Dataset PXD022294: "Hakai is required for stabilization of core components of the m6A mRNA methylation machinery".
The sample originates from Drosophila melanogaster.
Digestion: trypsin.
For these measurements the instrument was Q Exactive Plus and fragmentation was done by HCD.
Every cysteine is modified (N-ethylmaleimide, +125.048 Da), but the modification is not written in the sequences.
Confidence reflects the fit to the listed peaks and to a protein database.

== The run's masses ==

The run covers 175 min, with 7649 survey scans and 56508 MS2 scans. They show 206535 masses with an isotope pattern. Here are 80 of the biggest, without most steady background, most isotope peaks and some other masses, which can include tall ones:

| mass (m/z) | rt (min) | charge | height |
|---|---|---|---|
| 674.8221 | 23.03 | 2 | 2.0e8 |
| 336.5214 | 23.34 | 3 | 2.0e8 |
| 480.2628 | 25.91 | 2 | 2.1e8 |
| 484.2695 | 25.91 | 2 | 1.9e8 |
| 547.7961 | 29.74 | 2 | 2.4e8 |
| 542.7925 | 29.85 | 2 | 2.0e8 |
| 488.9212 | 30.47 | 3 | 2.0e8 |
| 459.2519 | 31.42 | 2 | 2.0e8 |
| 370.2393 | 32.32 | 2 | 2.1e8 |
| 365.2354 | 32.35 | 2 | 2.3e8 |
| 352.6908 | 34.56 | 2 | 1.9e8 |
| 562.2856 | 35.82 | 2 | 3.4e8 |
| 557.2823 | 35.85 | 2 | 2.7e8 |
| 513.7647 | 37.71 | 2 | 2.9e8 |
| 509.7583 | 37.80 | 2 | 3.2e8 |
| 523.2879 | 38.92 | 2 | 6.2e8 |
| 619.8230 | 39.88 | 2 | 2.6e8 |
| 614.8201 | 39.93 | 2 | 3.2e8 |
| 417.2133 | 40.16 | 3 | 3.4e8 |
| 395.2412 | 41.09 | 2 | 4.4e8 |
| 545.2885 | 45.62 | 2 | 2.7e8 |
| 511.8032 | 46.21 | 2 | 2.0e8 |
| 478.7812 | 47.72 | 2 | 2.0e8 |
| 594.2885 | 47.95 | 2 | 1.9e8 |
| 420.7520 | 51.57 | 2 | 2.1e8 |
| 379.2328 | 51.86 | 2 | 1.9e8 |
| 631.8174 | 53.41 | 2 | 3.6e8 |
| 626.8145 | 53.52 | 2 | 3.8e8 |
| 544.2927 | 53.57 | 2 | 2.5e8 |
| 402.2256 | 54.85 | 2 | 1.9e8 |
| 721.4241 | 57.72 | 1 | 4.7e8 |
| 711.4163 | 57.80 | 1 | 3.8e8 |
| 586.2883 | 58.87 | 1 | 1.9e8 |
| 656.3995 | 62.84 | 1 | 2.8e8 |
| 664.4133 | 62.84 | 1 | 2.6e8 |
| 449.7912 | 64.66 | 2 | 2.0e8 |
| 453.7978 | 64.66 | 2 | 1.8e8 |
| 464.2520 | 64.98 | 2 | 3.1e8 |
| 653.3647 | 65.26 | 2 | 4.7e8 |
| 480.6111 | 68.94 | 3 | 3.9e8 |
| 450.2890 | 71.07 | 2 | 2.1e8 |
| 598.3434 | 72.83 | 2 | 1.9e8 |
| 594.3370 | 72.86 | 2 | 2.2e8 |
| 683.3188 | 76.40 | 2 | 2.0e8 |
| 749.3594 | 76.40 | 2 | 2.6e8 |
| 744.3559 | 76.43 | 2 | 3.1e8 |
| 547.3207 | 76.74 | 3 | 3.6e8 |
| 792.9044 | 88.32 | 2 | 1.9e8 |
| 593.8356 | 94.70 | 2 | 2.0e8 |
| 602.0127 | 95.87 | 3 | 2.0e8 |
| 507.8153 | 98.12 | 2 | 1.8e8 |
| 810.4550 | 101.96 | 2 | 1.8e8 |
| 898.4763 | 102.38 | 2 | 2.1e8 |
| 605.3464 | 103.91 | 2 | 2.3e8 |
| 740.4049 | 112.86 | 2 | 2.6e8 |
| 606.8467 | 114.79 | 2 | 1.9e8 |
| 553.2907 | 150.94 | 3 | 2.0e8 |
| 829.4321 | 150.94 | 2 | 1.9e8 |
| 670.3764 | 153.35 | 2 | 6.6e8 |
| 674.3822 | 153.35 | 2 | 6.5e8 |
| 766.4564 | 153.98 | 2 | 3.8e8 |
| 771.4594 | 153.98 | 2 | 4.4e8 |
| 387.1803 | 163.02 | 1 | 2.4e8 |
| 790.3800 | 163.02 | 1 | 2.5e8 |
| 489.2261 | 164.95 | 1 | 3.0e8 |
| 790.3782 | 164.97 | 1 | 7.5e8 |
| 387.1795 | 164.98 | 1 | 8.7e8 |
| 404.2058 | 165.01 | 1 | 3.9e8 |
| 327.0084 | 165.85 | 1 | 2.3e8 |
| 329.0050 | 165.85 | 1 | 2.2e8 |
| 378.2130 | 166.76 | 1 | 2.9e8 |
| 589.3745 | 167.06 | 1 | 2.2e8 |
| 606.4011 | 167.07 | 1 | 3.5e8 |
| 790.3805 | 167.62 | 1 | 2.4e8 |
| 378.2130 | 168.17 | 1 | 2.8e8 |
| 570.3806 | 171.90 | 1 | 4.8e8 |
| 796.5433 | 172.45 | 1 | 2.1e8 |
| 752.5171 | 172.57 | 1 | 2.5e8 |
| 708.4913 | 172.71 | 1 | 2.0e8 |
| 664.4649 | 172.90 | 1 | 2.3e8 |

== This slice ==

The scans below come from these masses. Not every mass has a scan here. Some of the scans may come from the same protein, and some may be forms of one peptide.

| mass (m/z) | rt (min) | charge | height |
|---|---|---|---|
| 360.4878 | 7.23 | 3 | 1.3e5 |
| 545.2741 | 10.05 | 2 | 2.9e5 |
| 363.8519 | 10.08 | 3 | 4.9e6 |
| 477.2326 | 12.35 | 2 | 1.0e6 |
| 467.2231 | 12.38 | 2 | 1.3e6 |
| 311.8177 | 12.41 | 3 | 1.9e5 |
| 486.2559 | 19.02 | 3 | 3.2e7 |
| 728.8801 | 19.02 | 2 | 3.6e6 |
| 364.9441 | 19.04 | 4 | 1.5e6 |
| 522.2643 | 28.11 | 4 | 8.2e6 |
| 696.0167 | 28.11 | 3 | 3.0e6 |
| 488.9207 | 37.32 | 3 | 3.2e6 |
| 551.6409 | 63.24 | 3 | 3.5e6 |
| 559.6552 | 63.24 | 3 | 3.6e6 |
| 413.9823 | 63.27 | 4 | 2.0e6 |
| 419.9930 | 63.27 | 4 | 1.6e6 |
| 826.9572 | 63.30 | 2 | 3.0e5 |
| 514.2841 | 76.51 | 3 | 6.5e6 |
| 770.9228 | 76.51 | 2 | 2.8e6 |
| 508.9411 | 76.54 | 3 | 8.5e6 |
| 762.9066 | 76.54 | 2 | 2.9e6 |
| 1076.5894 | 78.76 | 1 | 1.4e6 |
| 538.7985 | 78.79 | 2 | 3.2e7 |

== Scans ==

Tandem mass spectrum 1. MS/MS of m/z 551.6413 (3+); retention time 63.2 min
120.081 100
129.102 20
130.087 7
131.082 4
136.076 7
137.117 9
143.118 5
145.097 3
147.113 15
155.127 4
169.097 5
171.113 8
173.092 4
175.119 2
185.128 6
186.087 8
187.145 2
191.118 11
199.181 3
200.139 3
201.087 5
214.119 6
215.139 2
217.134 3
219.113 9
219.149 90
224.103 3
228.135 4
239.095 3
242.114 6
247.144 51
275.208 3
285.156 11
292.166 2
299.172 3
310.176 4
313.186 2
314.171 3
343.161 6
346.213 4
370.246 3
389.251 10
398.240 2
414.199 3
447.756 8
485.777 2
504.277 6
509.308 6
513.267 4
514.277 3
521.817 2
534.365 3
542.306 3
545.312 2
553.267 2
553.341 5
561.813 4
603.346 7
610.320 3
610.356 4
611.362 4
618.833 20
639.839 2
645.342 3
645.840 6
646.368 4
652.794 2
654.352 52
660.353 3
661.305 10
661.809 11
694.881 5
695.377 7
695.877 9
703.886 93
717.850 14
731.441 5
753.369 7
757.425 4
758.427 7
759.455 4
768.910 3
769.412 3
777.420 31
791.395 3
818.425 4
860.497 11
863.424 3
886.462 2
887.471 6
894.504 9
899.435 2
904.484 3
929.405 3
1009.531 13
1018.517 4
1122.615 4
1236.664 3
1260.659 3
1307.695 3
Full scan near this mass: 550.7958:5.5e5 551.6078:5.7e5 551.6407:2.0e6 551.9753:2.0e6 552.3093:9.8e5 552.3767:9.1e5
Leading candidate: VFVANLDYKVDNKK (prob. 99%)
Fragment assignments:
147.113 → y1 +K
275.208 → y2 +K
389.251 → y3 +N
504.277 → y4 +D
603.346 → y5 +V
731.441 → y6 +K
894.504 → y7 +Y
447.756 → y7 2+
1009.531 → y8 +D
1122.615 → y9 +L
561.813 → y9 2+
1236.664 → y10 +N
618.833 → y10 2+
1307.695 → y11 +A
654.352 → y11 2+
703.886 → y12 2+ +V
777.420 → y13 2+ +F
247.144 → b2 +VF
346.213 → b3 +V
129.102 → y1-H2O
130.087 → y1-NH3
610.320 → y10-NH3 2+
645.342 → y11-H2O 2+
645.840 → y11-NH3 2+
694.881 → y12-H2O 2+
695.377 → y12-NH3 2+
768.910 → y13-NH3 2+
219.149 → a2
143.118 → int. VA-CO
171.113 → int. VA
186.087 → int. AN
200.139 → int. NL-CO
228.135 → int. NL
285.156 → int. VAN
292.166 → int. YK
299.172 → int. ANL
343.161 → int. NLD
398.240 → int. VANL
414.199 → int. ANLD
120.081 → imm(F)
136.076 → imm(Y)
695.877 → y12-NH3 2+ isotope
769.412 → y13-NH3 2+ isotope

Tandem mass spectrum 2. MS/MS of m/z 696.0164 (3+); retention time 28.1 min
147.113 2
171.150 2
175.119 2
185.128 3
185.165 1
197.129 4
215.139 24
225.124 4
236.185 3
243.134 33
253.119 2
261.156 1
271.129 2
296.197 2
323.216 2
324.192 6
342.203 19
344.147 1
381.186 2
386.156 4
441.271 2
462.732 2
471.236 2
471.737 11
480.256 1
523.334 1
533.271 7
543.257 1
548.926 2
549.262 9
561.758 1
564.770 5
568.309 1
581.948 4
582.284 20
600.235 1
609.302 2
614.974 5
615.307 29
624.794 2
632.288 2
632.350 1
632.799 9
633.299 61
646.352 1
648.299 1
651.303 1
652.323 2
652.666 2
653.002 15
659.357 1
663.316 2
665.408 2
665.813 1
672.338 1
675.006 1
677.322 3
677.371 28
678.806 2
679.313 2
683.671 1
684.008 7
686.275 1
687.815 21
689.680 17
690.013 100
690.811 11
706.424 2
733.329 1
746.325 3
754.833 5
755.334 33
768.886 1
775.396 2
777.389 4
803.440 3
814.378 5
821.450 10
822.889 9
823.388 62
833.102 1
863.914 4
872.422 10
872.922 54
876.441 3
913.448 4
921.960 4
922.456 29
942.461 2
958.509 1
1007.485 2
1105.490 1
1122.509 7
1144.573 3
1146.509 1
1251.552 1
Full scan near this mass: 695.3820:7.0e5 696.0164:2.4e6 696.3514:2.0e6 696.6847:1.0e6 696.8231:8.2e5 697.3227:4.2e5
Leading candidate: ELVVK[Label:13C(6)15N(2)]EDHGEQR[Label:13C(6)15N(4)]DQYGR[Label:13C(6)15N(4)] (prob. 99%)
Fragment assignments:
185.128 → y1 +R[Label:13C(6)15N(4)]
533.271 → y4 +QYG
648.299 → y5 +D
942.461 → y7 +QR[Label:13C(6)15N(4)]
471.737 → y7 2+
564.770 → y9 2+ +GE
633.299 → y10 2+ +H
690.811 → y11 2+ +D
755.334 → y12 2+ +E
823.388 → y13 2+ +K[Label:13C(6)15N(2)]
872.922 → y14 2+ +V
582.284 → y14 3+
922.456 → y15 2+ +V
615.307 → y15 3+
653.002 → y16 3+ +L
243.134 → b2 +EL
342.203 → b3 +V
441.271 → b4 +V
706.424 → b6 +K[Label:13C(6)15N(2)]E
821.450 → b7 +D
958.509 → b8 +H
1144.573 → b10 +GE
777.389 → b13 2+ +QR[Label:13C(6)15N(4)]D
462.732 → y7-H2O 2+
746.325 → y12-H2O 2+
814.378 → y13-H2O 2+
863.914 → y14-H2O 2+
913.448 → y15-H2O 2+
225.124 → b2-H2O
324.192 → b3-H2O
803.440 → b7-H2O
215.139 → a2
690.013 → prec-H2O 3+
236.185 → int. VK[Label:13C(6)15N(2)]
381.186 → int. K[Label:13C(6)15N(2)]ED
480.256 → int. VK[Label:13C(6)15N(2)]ED

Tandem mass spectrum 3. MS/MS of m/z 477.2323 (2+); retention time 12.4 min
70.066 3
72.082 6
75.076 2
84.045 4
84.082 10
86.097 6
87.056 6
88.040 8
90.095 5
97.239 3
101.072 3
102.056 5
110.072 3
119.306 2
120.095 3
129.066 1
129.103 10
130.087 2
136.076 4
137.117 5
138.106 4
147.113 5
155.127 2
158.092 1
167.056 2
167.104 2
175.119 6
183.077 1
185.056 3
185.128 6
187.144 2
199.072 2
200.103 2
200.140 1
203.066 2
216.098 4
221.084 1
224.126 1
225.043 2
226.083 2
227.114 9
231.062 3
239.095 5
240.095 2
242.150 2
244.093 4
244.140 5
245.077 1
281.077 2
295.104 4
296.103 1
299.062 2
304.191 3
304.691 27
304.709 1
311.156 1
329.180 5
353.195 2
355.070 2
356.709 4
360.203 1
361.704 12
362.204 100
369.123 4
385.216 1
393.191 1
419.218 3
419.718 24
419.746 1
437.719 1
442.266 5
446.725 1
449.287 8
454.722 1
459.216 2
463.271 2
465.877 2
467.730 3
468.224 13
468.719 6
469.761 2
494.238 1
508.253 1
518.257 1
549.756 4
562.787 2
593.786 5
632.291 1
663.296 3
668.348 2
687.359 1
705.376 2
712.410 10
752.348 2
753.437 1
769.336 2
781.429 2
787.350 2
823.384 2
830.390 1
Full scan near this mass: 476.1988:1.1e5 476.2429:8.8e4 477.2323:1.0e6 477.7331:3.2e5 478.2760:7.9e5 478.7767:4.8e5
Leading candidate: DDDR[Label:13C(6)15N(4)]LSGR[Label:13C(6)15N(4)] (prob. 99%)
Fragment assignments:
185.128 → y1 +R[Label:13C(6)15N(4)]
242.150 → y2 +G
329.180 → y3 +S
442.266 → y4 +L
304.691 → y5 2+ +R[Label:13C(6)15N(4)]
362.204 → y6 2+ +D
419.718 → y7 2+ +D
231.062 → b2 +DD
769.336 → b7
353.195 → y6-H2O 2+
88.040 → a1
203.066 → a2
468.224 → prec-H2O 2+
468.719 → prec-NH3 2+
86.097 → imm(L/I)

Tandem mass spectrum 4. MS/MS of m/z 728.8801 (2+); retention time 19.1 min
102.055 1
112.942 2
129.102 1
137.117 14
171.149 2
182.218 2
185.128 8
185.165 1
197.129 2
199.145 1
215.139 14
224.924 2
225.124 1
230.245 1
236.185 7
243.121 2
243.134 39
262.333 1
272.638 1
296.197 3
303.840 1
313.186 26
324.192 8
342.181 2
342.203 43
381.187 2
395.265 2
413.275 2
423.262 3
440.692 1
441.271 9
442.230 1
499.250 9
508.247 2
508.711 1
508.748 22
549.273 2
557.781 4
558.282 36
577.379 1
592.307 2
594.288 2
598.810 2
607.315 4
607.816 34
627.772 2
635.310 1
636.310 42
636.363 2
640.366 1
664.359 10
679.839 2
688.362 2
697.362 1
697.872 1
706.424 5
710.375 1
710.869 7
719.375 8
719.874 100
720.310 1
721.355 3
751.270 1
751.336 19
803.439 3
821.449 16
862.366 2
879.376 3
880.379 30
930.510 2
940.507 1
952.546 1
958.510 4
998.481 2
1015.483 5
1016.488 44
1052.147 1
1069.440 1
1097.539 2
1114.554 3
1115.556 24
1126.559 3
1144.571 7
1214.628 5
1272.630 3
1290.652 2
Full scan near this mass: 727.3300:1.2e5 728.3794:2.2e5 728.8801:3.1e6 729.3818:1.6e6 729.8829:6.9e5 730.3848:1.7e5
Compared with scan 2, the neutral mass is about 629.28 Da lighter. Recurring here: that scan's b2, b3, b4, b6, b7, b8, b10 and y1. Shifted by that mass, divided by the ion's charge: scan 2's y7 to 313.186 (y2 here), y12 2+ to 440.692 (y7 2+ here), y13 2+ to 508.748 (y8 2+ here), y14 2+ to 558.282 (y9 2+ here), y15 2+ to 607.816 (y10 2+ here).
Leading candidate: ELVVK[Label:13C(6)15N(2)]EDHGEQR[Label:13C(6)15N(4)] (prob. 99%)
Fragment assignments:
185.128 → y1 +R[Label:13C(6)15N(4)]
313.186 → y2 +Q
442.230 → y3 +E
499.250 → y4 +G
636.310 → y5 +H
751.336 → y6 +D
880.379 → y7 +E
440.692 → y7 2+
1016.488 → y8 +K[Label:13C(6)15N(2)]
508.748 → y8 2+
1115.556 → y9 +V
558.282 → y9 2+
1214.628 → y10 +V
607.816 → y10 2+
664.359 → y11 2+ +L
243.134 → b2 +EL
342.203 → b3 +V
441.271 → b4 +V
577.379 → b5 +K[Label:13C(6)15N(2)]
706.424 → b6 +E
821.449 → b7 +D
958.510 → b8 +H
1144.571 → b10 +GE
1272.630 → b11 +Q
862.366 → y7-H2O
998.481 → y8-H2O
1097.539 → y9-H2O
549.273 → y9-H2O 2+
598.810 → y10-H2O 2+
225.124 → b2-H2O
324.192 → b3-H2O
423.262 → b4-H2O
803.439 → b7-H2O
940.507 → b8-H2O
1126.559 → b10-H2O
102.055 → a1
215.139 → a2
413.275 → a4
930.510 → a8
719.874 → prec-H2O 2+
171.149 → int. VV-CO
199.145 → int. VV
236.185 → int. VK[Label:13C(6)15N(2)]
381.187 → int. K[Label:13C(6)15N(2)]ED

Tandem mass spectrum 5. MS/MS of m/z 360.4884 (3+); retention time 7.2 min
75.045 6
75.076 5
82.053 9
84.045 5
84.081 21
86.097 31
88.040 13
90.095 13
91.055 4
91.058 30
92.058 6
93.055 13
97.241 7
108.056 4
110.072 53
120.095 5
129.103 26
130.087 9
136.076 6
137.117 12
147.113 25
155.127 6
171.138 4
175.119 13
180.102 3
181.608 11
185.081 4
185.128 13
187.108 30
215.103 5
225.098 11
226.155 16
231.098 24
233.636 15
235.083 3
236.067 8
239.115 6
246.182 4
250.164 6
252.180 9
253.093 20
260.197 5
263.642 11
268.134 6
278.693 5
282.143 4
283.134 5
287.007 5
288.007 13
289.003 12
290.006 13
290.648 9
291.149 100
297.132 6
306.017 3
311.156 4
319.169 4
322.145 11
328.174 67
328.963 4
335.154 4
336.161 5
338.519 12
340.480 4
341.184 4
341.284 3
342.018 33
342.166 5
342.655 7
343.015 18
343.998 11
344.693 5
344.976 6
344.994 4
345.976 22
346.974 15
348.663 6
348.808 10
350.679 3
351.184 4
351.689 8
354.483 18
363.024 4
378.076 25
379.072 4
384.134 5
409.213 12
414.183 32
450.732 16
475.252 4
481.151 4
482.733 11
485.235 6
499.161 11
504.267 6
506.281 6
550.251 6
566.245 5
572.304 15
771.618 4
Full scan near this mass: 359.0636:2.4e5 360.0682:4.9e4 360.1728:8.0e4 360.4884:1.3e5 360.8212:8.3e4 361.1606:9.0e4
Leading candidate: DHMDDR[Label:13C(6)15N(4)]DR[Label:13C(6)15N(4)] (prob. 95%)
Fragment assignments:
185.128 → y1 +R[Label:13C(6)15N(4)]
233.636 → y3 2+ +R[Label:13C(6)15N(4)]D
291.149 → y4 2+ +D
348.663 → y5 2+ +D
414.183 → y6 2+ +M
322.145 → y7 3+ +H
253.093 → b2 +DH
384.134 → b3 +M
499.161 → b4 +D
282.143 → y2-H2O
235.083 → b2-H2O
481.151 → b4-H2O
88.040 → a1
225.098 → a2
354.483 → prec-H2O 3+
110.072 → imm(H)

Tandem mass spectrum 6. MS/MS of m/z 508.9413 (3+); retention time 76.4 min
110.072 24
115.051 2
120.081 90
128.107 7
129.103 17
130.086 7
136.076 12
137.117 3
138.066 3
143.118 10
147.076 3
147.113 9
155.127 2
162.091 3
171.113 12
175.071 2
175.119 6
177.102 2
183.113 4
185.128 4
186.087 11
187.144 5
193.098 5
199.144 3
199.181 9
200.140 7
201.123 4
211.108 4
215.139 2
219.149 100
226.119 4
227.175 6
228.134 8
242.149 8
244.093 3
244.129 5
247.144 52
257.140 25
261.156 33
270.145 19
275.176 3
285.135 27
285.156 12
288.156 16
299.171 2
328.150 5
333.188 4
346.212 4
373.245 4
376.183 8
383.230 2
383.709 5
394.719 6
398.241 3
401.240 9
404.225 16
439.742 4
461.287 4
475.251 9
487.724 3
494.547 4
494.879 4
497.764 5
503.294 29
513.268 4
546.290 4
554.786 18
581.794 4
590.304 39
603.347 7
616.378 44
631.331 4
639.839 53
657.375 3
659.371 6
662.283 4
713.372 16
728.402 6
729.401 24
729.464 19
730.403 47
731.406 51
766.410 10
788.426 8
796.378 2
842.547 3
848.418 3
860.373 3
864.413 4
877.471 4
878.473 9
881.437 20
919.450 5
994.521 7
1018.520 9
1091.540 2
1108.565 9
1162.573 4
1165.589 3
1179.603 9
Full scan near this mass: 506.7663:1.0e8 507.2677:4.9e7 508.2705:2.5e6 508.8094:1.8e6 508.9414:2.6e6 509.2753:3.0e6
Against scan 1, the neutral mass is about 128.10 Da lighter. Shared peaks include scan 1's b2, b3 and y1. Shifted by that mass: scan 1's y3 to 261.156 (y2 here), y4 to 376.183 (y3 here), y5 to 475.251 (y4 here), y6 to 603.347 (y5 here), y7 to 766.410 (y6 here).
Leading candidate: VFVANLDYKVDNK (prob. 99%)
Fragment assignments:
147.113 → y1 +K
261.156 → y2 +N
376.183 → y3 +D
475.251 → y4 +V
603.347 → y5 +K
766.410 → y6 +Y
383.709 → y6 2+
881.437 → y7 +D
994.521 → y8 +L
497.764 → y8 2+
1108.565 → y9 +N
554.786 → y9 2+
1179.603 → y10 +A
590.304 → y10 2+
639.839 → y11 2+ +V
713.372 → y12 2+ +F
247.144 → b2 +VF
346.212 → b3 +V
129.103 → y1-H2O
130.086 → y1-NH3
244.129 → y2-NH3
864.413 → y7-NH3
1091.540 → y9-NH3
1162.573 → y10-NH3
581.794 → y10-NH3 2+
631.331 → y11-NH3 2+
219.149 → a2
143.118 → int. VA-CO
171.113 → int. VA
186.087 → int. AN
200.140 → int. NL-CO
228.134 → int. NL
285.156 → int. VAN
299.171 → int. ANL
398.241 → int. VANL
120.081 → imm(F)
136.076 → imm(Y)

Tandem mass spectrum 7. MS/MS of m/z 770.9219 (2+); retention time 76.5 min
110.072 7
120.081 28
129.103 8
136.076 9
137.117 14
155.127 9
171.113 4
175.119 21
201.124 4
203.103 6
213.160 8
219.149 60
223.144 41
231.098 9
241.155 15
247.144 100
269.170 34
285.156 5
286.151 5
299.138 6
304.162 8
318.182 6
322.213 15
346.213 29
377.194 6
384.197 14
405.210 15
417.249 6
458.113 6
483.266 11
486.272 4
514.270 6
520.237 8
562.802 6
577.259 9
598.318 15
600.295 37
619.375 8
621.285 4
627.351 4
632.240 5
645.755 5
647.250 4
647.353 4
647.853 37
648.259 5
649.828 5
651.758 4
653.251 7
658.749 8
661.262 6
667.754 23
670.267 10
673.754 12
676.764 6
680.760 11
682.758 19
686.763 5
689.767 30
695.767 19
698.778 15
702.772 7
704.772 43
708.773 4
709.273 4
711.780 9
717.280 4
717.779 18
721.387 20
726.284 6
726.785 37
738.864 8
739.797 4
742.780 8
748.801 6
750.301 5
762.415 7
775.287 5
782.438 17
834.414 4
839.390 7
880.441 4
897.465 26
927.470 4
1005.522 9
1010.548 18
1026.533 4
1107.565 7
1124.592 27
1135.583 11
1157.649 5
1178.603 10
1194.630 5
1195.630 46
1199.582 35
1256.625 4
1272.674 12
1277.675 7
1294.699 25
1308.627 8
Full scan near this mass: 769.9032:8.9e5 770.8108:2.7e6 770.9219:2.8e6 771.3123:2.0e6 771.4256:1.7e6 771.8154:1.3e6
Compared with scan 6, the neutral mass is about 16.03 Da heavier. The peaks in common include scan 6's b2 and b3. Shifted by that mass: scan 6's y5 to 619.375, y6 to 782.438, y7 to 897.465, y8 to 1010.548, y9 to 1124.592.
Leading candidate: VFVANLDYK[Label:13C(6)15N(2)]VDNK[Label:13C(6)15N(2)] (prob. 99%)
Fragment assignments:
155.127 → y1 +K[Label:13C(6)15N(2)]
269.170 → y2 +N
384.197 → y3 +D
483.266 → y4 +V
619.375 → y5 +K[Label:13C(6)15N(2)]
782.438 → y6 +Y
897.465 → y7 +D
1010.548 → y8 +L
1124.592 → y9 +N
562.802 → y9 2+
1195.630 → y10 +A
598.318 → y10 2+
1294.699 → y11 +V
647.853 → y11 2+
721.387 → y12 2+ +F
247.144 → b2 +VF
346.213 → b3 +V
417.249 → b4 +A
1157.649 → b10
1272.674 → b11 +D
137.117 → y1-H2O
880.441 → y7-NH3
1107.565 → y9-NH3
1178.603 → y10-NH3
1277.675 → y11-NH3
514.270 → b5-NH3
627.351 → b6-NH3
219.149 → a2
762.415 → prec-NH3 2+
171.113 → int. VA
285.156 → int. VAN
318.182 → int. FVA
120.081 → imm(F)
136.076 → imm(Y)

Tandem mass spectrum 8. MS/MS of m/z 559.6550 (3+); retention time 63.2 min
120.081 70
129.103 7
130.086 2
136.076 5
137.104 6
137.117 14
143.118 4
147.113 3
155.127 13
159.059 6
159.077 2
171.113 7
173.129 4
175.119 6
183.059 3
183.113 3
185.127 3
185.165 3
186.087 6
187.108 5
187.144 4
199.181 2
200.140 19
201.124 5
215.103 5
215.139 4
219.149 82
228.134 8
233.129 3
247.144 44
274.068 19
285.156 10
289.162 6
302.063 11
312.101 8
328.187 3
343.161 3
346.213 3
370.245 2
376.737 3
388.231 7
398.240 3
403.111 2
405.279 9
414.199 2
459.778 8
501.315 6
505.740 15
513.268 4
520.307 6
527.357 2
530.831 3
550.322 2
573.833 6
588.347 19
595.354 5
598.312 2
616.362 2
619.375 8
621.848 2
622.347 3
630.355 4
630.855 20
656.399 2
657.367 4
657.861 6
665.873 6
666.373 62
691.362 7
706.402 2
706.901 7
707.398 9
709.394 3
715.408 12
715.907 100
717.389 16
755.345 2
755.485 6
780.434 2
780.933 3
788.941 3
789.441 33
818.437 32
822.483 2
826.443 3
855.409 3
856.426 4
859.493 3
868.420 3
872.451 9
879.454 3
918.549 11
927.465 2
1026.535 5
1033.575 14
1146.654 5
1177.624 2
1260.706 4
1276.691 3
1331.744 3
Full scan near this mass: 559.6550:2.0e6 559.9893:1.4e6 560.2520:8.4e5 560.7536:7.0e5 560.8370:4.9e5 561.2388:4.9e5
Compared with scan 1, the neutral mass is about 24.04 Da heavier. The peaks in common include scan 1's b2 and b3. Moved by the same mass, divided by the ion's charge: that scan's y6 to 755.485, y7 to 918.549, y7 2+ to 459.778, y8 to 1033.575, y9 to 1146.654.
Leading candidate: VFVANLDYK[Label:13C(6)15N(2)]VDNK[Label:13C(6)15N(2)]K[Label:13C(6)15N(2)] (prob. 99%)
Fragment assignments:
155.127 → y1 +K[Label:13C(6)15N(2)]
405.279 → y3 +NK[Label:13C(6)15N(2)]
520.307 → y4 +D
619.375 → y5 +V
755.485 → y6 +K[Label:13C(6)15N(2)]
918.549 → y7 +Y
459.778 → y7 2+
1033.575 → y8 +D
1146.654 → y9 +L
573.833 → y9 2+
1260.706 → y10 +N
630.855 → y10 2+
1331.744 → y11 +A
666.373 → y11 2+
715.907 → y12 2+ +V
789.441 → y13 2+ +F
247.144 → b2 +VF
346.213 → b3 +V
137.117 → y1-H2O
621.848 → y10-H2O 2+
622.347 → y10-NH3 2+
657.367 → y11-H2O 2+
657.861 → y11-NH3 2+
706.901 → y12-H2O 2+
707.398 → y12-NH3 2+
780.434 → y13-H2O 2+
780.933 → y13-NH3 2+
219.149 → a2
143.118 → int. VA-CO
171.113 → int. VA
186.087 → int. AN
187.108 → int. VD-CO
200.140 → int. NL-CO
215.103 → int. VD
228.134 → int. NL
285.156 → int. VAN
343.161 → int. NLD
398.240 → int. VANL
414.199 → int. ANLD
120.081 → imm(F)
136.076 → imm(Y)

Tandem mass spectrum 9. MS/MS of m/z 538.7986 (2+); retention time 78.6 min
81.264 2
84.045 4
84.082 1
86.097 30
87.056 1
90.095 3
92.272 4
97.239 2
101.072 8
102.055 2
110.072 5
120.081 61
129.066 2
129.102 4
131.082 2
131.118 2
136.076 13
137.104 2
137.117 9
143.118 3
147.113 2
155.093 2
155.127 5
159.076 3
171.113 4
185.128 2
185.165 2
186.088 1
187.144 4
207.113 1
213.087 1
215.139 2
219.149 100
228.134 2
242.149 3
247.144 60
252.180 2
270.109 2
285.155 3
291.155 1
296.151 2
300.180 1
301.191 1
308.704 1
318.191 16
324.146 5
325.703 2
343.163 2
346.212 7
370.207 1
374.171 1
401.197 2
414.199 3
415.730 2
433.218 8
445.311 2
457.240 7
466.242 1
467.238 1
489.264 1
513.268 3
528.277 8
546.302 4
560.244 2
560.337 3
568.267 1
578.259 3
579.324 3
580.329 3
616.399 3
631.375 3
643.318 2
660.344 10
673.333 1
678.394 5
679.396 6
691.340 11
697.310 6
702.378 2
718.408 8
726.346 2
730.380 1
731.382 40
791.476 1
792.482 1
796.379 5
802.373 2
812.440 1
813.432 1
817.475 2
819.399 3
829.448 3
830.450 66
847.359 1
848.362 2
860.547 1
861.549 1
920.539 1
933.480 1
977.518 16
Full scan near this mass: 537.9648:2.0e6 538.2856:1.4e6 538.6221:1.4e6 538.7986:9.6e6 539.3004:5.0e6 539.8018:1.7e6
Relative to scan 7, this peptide measures about 464.25 Da lighter. Recurring here: that scan's b2, b3 and y1. Moved by the same mass: that scan's y6 to 318.191 (y2 here), y7 to 433.218 (y3 here), y8 to 546.302 (y4 here), y9 to 660.344 (y5 here), y10 to 731.382 (y6 here).
Leading candidate: VFVANLDYK[Label:13C(6)15N(2)] (prob. 99%)
Fragment assignments:
155.127 → y1 +K[Label:13C(6)15N(2)]
318.191 → y2 +Y
433.218 → y3 +D
546.302 → y4 +L
660.344 → y5 +N
731.382 → y6 +A
830.450 → y7 +V
415.730 → y7 2+
977.518 → y8 +F
489.264 → y8 2+
247.144 → b2 +VF
346.212 → b3 +V
137.117 → y1-H2O
300.180 → y2-H2O
643.318 → y5-NH3
812.440 → y7-H2O
813.432 → y7-NH3
219.149 → a2
143.118 → int. VA-CO
171.113 → int. VA
186.088 → int. AN
228.134 → int. NL
285.155 → int. VAN
343.163 → int. NLD
414.199 → int. ANLD
86.097 → imm(L/I)
87.056 → imm(N)
120.081 → imm(F)
136.076 → imm(Y)

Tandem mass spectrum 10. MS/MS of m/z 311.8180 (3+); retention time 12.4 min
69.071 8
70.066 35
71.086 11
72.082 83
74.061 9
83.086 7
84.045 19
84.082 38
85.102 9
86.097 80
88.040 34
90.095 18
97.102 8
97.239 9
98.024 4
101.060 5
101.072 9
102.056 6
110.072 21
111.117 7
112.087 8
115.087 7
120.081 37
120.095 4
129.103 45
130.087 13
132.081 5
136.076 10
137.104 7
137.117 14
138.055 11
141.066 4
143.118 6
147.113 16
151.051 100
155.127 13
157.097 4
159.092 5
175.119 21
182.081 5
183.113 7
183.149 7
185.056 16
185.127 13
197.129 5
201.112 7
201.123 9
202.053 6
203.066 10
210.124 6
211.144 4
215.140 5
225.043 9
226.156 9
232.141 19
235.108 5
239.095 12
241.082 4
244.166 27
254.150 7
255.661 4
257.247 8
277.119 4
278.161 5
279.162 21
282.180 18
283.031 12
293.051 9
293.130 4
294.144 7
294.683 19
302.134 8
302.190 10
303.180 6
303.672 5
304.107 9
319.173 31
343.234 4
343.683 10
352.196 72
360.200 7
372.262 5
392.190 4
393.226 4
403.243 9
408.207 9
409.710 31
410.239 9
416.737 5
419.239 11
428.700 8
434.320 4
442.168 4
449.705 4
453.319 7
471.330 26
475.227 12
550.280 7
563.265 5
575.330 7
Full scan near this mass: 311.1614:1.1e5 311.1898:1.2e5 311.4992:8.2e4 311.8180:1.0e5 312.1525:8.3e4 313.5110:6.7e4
Relative to scan 3, the neutral mass is about 20.02 Da lighter. Moved by the same mass, divided by the ion's charge: that scan's y5 2+ to 294.683, y6 2+ to 352.196, y7 2+ to 409.710.
Leading candidate: DDDRLSGR (prob. 90%)
Fragment assignments:
175.119 → y1 +R
232.141 → y2 +G
319.173 → y3 +S
294.683 → y5 2+ +RL
352.196 → y6 2+ +D
409.710 → y7 2+ +D
343.683 → y6-NH3 2+
88.040 → a1
203.066 → a2
86.097 → imm(L/I)
112.087 → imm(R-NH3)

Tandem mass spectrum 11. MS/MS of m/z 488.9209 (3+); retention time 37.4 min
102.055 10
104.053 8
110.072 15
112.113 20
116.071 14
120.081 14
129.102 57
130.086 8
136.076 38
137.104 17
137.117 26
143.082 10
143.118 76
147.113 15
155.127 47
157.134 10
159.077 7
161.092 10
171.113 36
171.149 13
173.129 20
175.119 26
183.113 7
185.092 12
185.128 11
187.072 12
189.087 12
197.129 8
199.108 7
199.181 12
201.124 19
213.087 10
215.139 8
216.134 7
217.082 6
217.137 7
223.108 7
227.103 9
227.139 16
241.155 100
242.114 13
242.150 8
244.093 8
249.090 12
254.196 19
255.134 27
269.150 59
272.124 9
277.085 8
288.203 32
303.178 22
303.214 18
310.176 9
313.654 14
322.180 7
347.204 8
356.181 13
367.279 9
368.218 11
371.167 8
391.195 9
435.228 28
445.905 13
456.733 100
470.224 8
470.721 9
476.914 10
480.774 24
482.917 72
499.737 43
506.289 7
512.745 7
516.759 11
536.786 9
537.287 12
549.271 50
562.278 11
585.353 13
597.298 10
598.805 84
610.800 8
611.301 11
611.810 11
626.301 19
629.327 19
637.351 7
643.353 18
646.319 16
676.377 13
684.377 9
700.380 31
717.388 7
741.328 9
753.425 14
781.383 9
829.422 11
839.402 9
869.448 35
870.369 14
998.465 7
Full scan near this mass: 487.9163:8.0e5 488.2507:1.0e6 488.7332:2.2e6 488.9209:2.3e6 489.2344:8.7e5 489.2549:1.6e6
Leading candidate: [Delta:H(2)C(2)]-ELVVKEDHGEQR (prob. 80%) / none of these (prob. 20%)
Fragment assignments:
175.119 → y1 +R
303.178 → y2 +Q
626.301 → y5 +HGE
313.654 → y5 2+
741.328 → y6 +D
371.167 → y6 2+
870.369 → y7 +E
998.465 → y8 +K
499.737 → y8 2+
549.271 → y9 2+ +V
598.805 → y10 2+ +V
269.150 → b2 +[Delta:H(2)C(2)]-EL
368.218 → b3 +V
241.155 → a2
482.917 → prec-H2O 3+
102.055 → imm(E)
110.072 → imm(H)

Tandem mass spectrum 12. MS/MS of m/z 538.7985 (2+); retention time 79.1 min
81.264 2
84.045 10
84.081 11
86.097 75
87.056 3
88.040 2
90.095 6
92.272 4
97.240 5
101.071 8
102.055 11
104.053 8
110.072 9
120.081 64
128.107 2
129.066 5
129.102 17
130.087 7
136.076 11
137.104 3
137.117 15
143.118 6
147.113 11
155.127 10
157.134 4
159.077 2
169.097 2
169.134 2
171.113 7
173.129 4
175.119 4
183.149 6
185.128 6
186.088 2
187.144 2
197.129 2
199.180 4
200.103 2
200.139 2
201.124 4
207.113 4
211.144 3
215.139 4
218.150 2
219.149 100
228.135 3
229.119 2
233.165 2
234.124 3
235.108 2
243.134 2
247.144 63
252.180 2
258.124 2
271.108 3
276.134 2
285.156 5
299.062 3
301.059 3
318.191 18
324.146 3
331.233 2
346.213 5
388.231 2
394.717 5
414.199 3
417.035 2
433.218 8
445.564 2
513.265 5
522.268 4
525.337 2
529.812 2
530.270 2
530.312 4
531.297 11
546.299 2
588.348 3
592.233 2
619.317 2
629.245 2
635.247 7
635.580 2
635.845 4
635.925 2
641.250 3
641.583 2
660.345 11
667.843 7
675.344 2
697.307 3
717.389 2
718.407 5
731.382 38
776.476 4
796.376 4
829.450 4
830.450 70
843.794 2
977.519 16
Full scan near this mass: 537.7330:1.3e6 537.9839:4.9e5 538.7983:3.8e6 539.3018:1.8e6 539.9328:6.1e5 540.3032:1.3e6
The same precursor as scan 9 and at about the same time. Recurring here: that scan's y1, y2, y3, y4, y5, y6, y7 and y8.
Leading candidate: VFVANLDYK[Label:13C(6)15N(2)] (prob. 99%)
Fragment assignments:
155.127 → y1 +K[Label:13C(6)15N(2)]
318.191 → y2 +Y
433.218 → y3 +D
546.299 → y4 +L
660.345 → y5 +N
731.382 → y6 +A
830.450 → y7 +V
977.519 → y8 +F
247.144 → b2 +VF
346.213 → b3 +V
531.297 → b5 +AN
137.117 → y1-H2O
219.149 → a2
143.118 → int. VA-CO
171.113 → int. VA
186.088 → int. AN
200.139 → int. NL-CO
201.124 → int. LD-CO
228.135 → int. NL
229.119 → int. LD
285.156 → int. VAN
414.199 → int. ANLD
86.097 → imm(L/I)
87.056 → imm(N)
88.040 → imm(D)
120.081 → imm(F)
136.076 → imm(Y)

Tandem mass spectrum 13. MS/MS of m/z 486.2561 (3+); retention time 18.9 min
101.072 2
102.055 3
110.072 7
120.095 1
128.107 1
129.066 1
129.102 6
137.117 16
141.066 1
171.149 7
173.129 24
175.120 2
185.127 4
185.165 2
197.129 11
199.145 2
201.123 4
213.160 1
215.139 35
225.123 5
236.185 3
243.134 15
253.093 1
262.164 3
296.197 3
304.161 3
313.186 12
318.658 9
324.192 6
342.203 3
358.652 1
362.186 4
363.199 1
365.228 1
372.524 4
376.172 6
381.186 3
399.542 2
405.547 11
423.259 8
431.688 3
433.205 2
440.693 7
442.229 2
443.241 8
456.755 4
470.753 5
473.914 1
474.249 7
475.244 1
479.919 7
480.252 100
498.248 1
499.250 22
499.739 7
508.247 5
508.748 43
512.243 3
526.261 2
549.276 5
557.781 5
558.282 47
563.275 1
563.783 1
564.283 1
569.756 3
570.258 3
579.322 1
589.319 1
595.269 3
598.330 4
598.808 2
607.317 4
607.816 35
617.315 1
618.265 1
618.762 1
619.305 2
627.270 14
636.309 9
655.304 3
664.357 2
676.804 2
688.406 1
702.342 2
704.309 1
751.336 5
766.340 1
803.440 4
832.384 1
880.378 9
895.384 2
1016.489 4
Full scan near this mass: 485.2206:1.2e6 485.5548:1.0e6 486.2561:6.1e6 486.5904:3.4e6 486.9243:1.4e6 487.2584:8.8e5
The same neutral mass as scan 4, at another charge and at about the same time. Shared peaks include that scan's y6, y7, y7 2+, y8, y8 2+, y9 2+, y10 2+ and y11 2+.
Leading candidate: ELVVK[Label:13C(6)15N(2)]EDHGEQR[Label:13C(6)15N(4)] (prob. 99%)
Fragment assignments:
185.127 → y1 +R[Label:13C(6)15N(4)]
313.186 → y2 +Q
442.229 → y3 +E
499.250 → y4 +G
636.309 → y5 +H
318.658 → y5 2+
751.336 → y6 +D
376.172 → y6 2+
880.378 → y7 +E
440.693 → y7 2+
1016.489 → y8 +K[Label:13C(6)15N(2)]
508.748 → y8 2+
558.282 → y9 2+ +V
372.524 → y9 3+
607.816 → y10 2+ +V
405.547 → y10 3+
664.357 → y11 2+ +L
443.241 → y11 3+
243.134 → b2 +EL
342.203 → b3 +V
431.688 → y7-H2O 2+
499.739 → y8-H2O 2+
549.276 → y9-H2O 2+
598.808 → y10-H2O 2+
225.123 → b2-H2O
324.192 → b3-H2O
423.259 → b4-H2O
688.406 → b6-H2O
803.440 → b7-H2O
470.753 → b8-H2O 2+
563.783 → b10-H2O 2+
564.283 → b10-NH3 2+
102.055 → a1
215.139 → a2
480.252 → prec-H2O 3+
171.149 → int. VV-CO
185.165 → int. LV-CO
199.145 → int. VV
213.160 → int. LV
236.185 → int. VK[Label:13C(6)15N(2)]
253.093 → int. DH
365.228 → int. VK[Label:13C(6)15N(2)]E
381.186 → int. K[Label:13C(6)15N(2)]ED
101.072 → imm(Q)
110.072 → imm(H)

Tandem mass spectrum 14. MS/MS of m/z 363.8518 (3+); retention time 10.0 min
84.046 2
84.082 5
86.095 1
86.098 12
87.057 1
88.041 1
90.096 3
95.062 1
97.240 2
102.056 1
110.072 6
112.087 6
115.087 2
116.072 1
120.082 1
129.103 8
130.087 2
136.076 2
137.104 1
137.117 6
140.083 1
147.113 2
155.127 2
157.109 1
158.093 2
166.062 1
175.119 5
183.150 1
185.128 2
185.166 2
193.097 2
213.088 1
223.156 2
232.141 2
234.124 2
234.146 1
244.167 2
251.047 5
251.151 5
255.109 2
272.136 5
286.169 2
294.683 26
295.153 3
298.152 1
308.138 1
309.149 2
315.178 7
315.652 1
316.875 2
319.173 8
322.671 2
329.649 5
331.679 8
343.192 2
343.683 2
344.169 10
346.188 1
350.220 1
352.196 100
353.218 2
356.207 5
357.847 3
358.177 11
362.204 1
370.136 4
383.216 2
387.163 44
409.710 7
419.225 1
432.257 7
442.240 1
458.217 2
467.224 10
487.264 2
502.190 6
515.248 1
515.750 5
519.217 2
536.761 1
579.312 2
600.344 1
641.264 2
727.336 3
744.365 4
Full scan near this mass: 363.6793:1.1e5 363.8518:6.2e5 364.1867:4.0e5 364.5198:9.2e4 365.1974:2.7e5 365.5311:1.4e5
Against scan 10, the neutral mass is about 156.10 Da heavier. Recurring here: scan 10's y1, y2, y3, y5 2+, y6 2+ and y7 2+.
Leading candidate: RDDDRLSGR (prob. 99%)
Fragment assignments:
175.119 → y1 +R
232.141 → y2 +G
319.173 → y3 +S
432.257 → y4 +L
294.683 → y5 2+ +R
352.196 → y6 2+ +D
409.710 → y7 2+ +D
467.224 → y8 2+ +D
272.136 → b2 +RD
387.163 → b3 +D
502.190 → b4 +D
329.649 → b5 2+ +R
458.217 → b8 2+ +LSG
157.109 → y1-H2O
158.093 → y1-NH3
286.169 → y5-NH3 2+
343.192 → y6-H2O 2+
343.683 → y6-NH3 2+
255.109 → b2-NH3
370.136 → b3-NH3
641.264 → b5-NH3
357.847 → prec-H2O 3+
358.177 → prec-NH3 3+
86.098 → imm(L/I)
88.041 → imm(D)
112.087 → imm(R-NH3)

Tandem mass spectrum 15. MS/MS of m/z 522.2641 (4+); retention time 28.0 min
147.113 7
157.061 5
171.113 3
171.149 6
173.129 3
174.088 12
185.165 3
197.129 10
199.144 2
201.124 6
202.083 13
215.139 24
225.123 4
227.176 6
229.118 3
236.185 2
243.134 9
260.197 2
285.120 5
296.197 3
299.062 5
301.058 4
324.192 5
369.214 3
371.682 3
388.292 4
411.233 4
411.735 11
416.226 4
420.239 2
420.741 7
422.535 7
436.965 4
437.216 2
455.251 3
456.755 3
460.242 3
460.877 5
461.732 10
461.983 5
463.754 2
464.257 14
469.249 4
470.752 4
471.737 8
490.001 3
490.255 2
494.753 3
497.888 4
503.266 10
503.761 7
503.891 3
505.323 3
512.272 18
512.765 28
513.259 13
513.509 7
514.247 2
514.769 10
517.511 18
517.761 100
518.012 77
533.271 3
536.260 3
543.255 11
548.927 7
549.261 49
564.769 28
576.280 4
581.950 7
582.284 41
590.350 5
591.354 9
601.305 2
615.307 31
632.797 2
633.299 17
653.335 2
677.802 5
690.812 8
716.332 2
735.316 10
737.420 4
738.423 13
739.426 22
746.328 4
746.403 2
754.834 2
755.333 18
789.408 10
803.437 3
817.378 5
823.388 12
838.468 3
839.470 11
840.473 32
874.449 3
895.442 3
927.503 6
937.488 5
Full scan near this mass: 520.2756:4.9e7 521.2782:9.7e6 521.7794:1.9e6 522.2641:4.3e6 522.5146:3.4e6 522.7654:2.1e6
Same neutral mass as scan 2, at another charge and at about the same time. Shared peaks include scan 2's y7 2+, y9 2+, y10 2+, y11 2+, y12 2+, y13 2+, y14 3+ and y15 3+.
Leading candidate: ELVVK[Label:13C(6)15N(2)]EDHGEQR[Label:13C(6)15N(4)]DQYGR[Label:13C(6)15N(4)] (prob. 99%)
Fragment assignments:
533.271 → y4
471.737 → y7 2+ +QR[Label:13C(6)15N(4)]D
536.260 → y8 2+ +E
564.769 → y9 2+ +G
633.299 → y10 2+ +H
422.535 → y10 3+
690.812 → y11 2+ +D
460.877 → y11 3+
755.333 → y12 2+ +E
503.891 → y12 3+
823.388 → y13 2+ +K[Label:13C(6)15N(2)]
549.261 → y13 3+
582.284 → y14 3+ +V
436.965 → y14 4+
615.307 → y15 3+ +V
461.732 → y15 4+
490.001 → y16 4+ +L
243.134 → b2 +EL
411.233 → b7 2+
746.328 → y12-H2O 2+
225.123 → b2-H2O
324.192 → b3-H2O
803.437 → b7-H2O
470.752 → b8-H2O 2+
215.139 → a2
517.761 → prec-H2O 4+
518.012 → prec-NH3 4+
171.149 → int. VV-CO
199.144 → int. VV
236.185 → int. VK[Label:13C(6)15N(2)]
437.216 → y14 4+ isotope
461.983 → y15 4+ isotope
490.255 → y16 4+ isotope

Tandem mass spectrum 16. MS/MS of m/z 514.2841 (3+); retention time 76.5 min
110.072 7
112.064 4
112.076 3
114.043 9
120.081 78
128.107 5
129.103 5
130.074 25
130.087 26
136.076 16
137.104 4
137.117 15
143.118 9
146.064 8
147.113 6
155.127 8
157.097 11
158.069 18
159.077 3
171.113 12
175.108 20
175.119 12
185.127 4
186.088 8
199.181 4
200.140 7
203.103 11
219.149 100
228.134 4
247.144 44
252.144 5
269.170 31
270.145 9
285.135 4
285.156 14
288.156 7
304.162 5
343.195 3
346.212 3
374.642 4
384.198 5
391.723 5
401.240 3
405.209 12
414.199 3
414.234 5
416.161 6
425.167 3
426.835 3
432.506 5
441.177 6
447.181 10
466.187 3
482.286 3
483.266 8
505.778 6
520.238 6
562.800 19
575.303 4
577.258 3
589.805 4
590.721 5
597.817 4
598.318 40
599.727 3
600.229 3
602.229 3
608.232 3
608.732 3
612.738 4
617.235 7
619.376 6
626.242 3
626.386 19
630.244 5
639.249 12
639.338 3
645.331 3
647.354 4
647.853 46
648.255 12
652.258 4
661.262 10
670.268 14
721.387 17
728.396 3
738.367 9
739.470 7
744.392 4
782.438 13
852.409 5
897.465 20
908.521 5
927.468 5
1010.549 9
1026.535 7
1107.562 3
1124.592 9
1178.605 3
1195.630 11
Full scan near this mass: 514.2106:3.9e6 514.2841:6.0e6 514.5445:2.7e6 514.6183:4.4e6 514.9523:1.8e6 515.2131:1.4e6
The same neutral mass as scan 7, at another charge and at about the same time. The peaks in common include scan 7's y7, y8, y9, y9 2+, y10, y10 2+, y11 2+ and y12 2+.
Leading candidate: VFVANLDYK[Label:13C(6)15N(2)]VDNK[Label:13C(6)15N(2)] (prob. 99%)
Fragment assignments:
155.127 → y1 +K[Label:13C(6)15N(2)]
269.170 → y2 +N
384.198 → y3 +D
483.266 → y4 +V
619.376 → y5 +K[Label:13C(6)15N(2)]
782.438 → y6 +Y
391.723 → y6 2+
897.465 → y7 +D
1010.549 → y8 +L
505.778 → y8 2+
1124.592 → y9 +N
562.800 → y9 2+
1195.630 → y10 +A
598.318 → y10 2+
647.853 → y11 2+ +V
721.387 → y12 2+ +F
247.144 → b2 +VF
346.212 → b3 +V
137.117 → y1-H2O
252.144 → y2-NH3
1107.562 → y9-NH3
1178.605 → y10-NH3
589.805 → y10-NH3 2+
639.338 → y11-NH3 2+
219.149 → a2
143.118 → int. VA-CO
171.113 → int. VA
186.088 → int. AN
200.140 → int. NL-CO
228.134 → int. NL
285.156 → int. VAN
414.199 → int. ANLD
120.081 → imm(F)
136.076 → imm(Y)

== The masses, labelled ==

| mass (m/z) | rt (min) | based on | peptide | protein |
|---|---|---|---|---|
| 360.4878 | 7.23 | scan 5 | DHMDDR[Label:13C(6)15N(4)]DR[Label:13C(6)15N(4)] | rump |
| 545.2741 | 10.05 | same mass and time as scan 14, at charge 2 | RDDDRLSGR | rump |
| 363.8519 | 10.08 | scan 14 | RDDDRLSGR | rump |
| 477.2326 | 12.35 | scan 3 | DDDR[Label:13C(6)15N(4)]LSGR[Label:13C(6)15N(4)] | rump |
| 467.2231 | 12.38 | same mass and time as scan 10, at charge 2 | DDDRLSGR | rump |
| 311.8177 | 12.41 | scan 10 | DDDRLSGR | rump |
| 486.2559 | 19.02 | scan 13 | ELVVK[Label:13C(6)15N(2)]EDHGEQR[Label:13C(6)15N(4)] | rump |
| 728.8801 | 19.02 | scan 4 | ELVVK[Label:13C(6)15N(2)]EDHGEQR[Label:13C(6)15N(4)] | rump |
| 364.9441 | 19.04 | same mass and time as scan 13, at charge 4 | ELVVK[Label:13C(6)15N(2)]EDHGEQR[Label:13C(6)15N(4)] | rump |
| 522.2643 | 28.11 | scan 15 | ELVVK[Label:13C(6)15N(2)]EDHGEQR[Label:13C(6)15N(4)]DQYGR[Label:13C(6)15N(4)] | rump |
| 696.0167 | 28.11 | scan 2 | ELVVK[Label:13C(6)15N(2)]EDHGEQR[Label:13C(6)15N(4)]DQYGR[Label:13C(6)15N(4)] | rump |
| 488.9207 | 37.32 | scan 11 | [Delta:H(2)C(2)]-ELVVKEDHGEQR (uncertain) | rump, if the peptide is right |
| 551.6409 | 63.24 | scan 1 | VFVANLDYKVDNKK | rump |
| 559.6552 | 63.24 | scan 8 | VFVANLDYK[Label:13C(6)15N(2)]VDNK[Label:13C(6)15N(2)]K[Label:13C(6)15N(2)] | rump |
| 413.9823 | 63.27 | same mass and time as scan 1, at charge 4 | VFVANLDYKVDNKK | rump |
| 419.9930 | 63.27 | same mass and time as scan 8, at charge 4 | VFVANLDYK[Label:13C(6)15N(2)]VDNK[Label:13C(6)15N(2)]K[Label:13C(6)15N(2)] | rump |
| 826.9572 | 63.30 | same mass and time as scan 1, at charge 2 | VFVANLDYKVDNKK | rump |
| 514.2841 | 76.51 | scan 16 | VFVANLDYK[Label:13C(6)15N(2)]VDNK[Label:13C(6)15N(2)] | rump |
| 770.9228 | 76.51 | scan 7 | VFVANLDYK[Label:13C(6)15N(2)]VDNK[Label:13C(6)15N(2)] | rump |
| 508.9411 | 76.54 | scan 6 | VFVANLDYKVDNK | rump |
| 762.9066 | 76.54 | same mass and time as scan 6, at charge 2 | VFVANLDYKVDNK | rump |
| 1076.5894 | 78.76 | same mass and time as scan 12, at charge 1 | VFVANLDYK[Label:13C(6)15N(2)] | rump |
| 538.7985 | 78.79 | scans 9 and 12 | VFVANLDYK[Label:13C(6)15N(2)] | rump |

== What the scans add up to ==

- Scans 1, 2, 3, 4, 5, 6, 7, 8, 9, 10, 12, 13, 14, 15 and 16: 8 peptides of FI21236p1 (rump, Q9VHC7). These scans cover residues 127-143, 175-182, 187-195 and 234-247 of its 632 residues. Scan 11 may belong here too.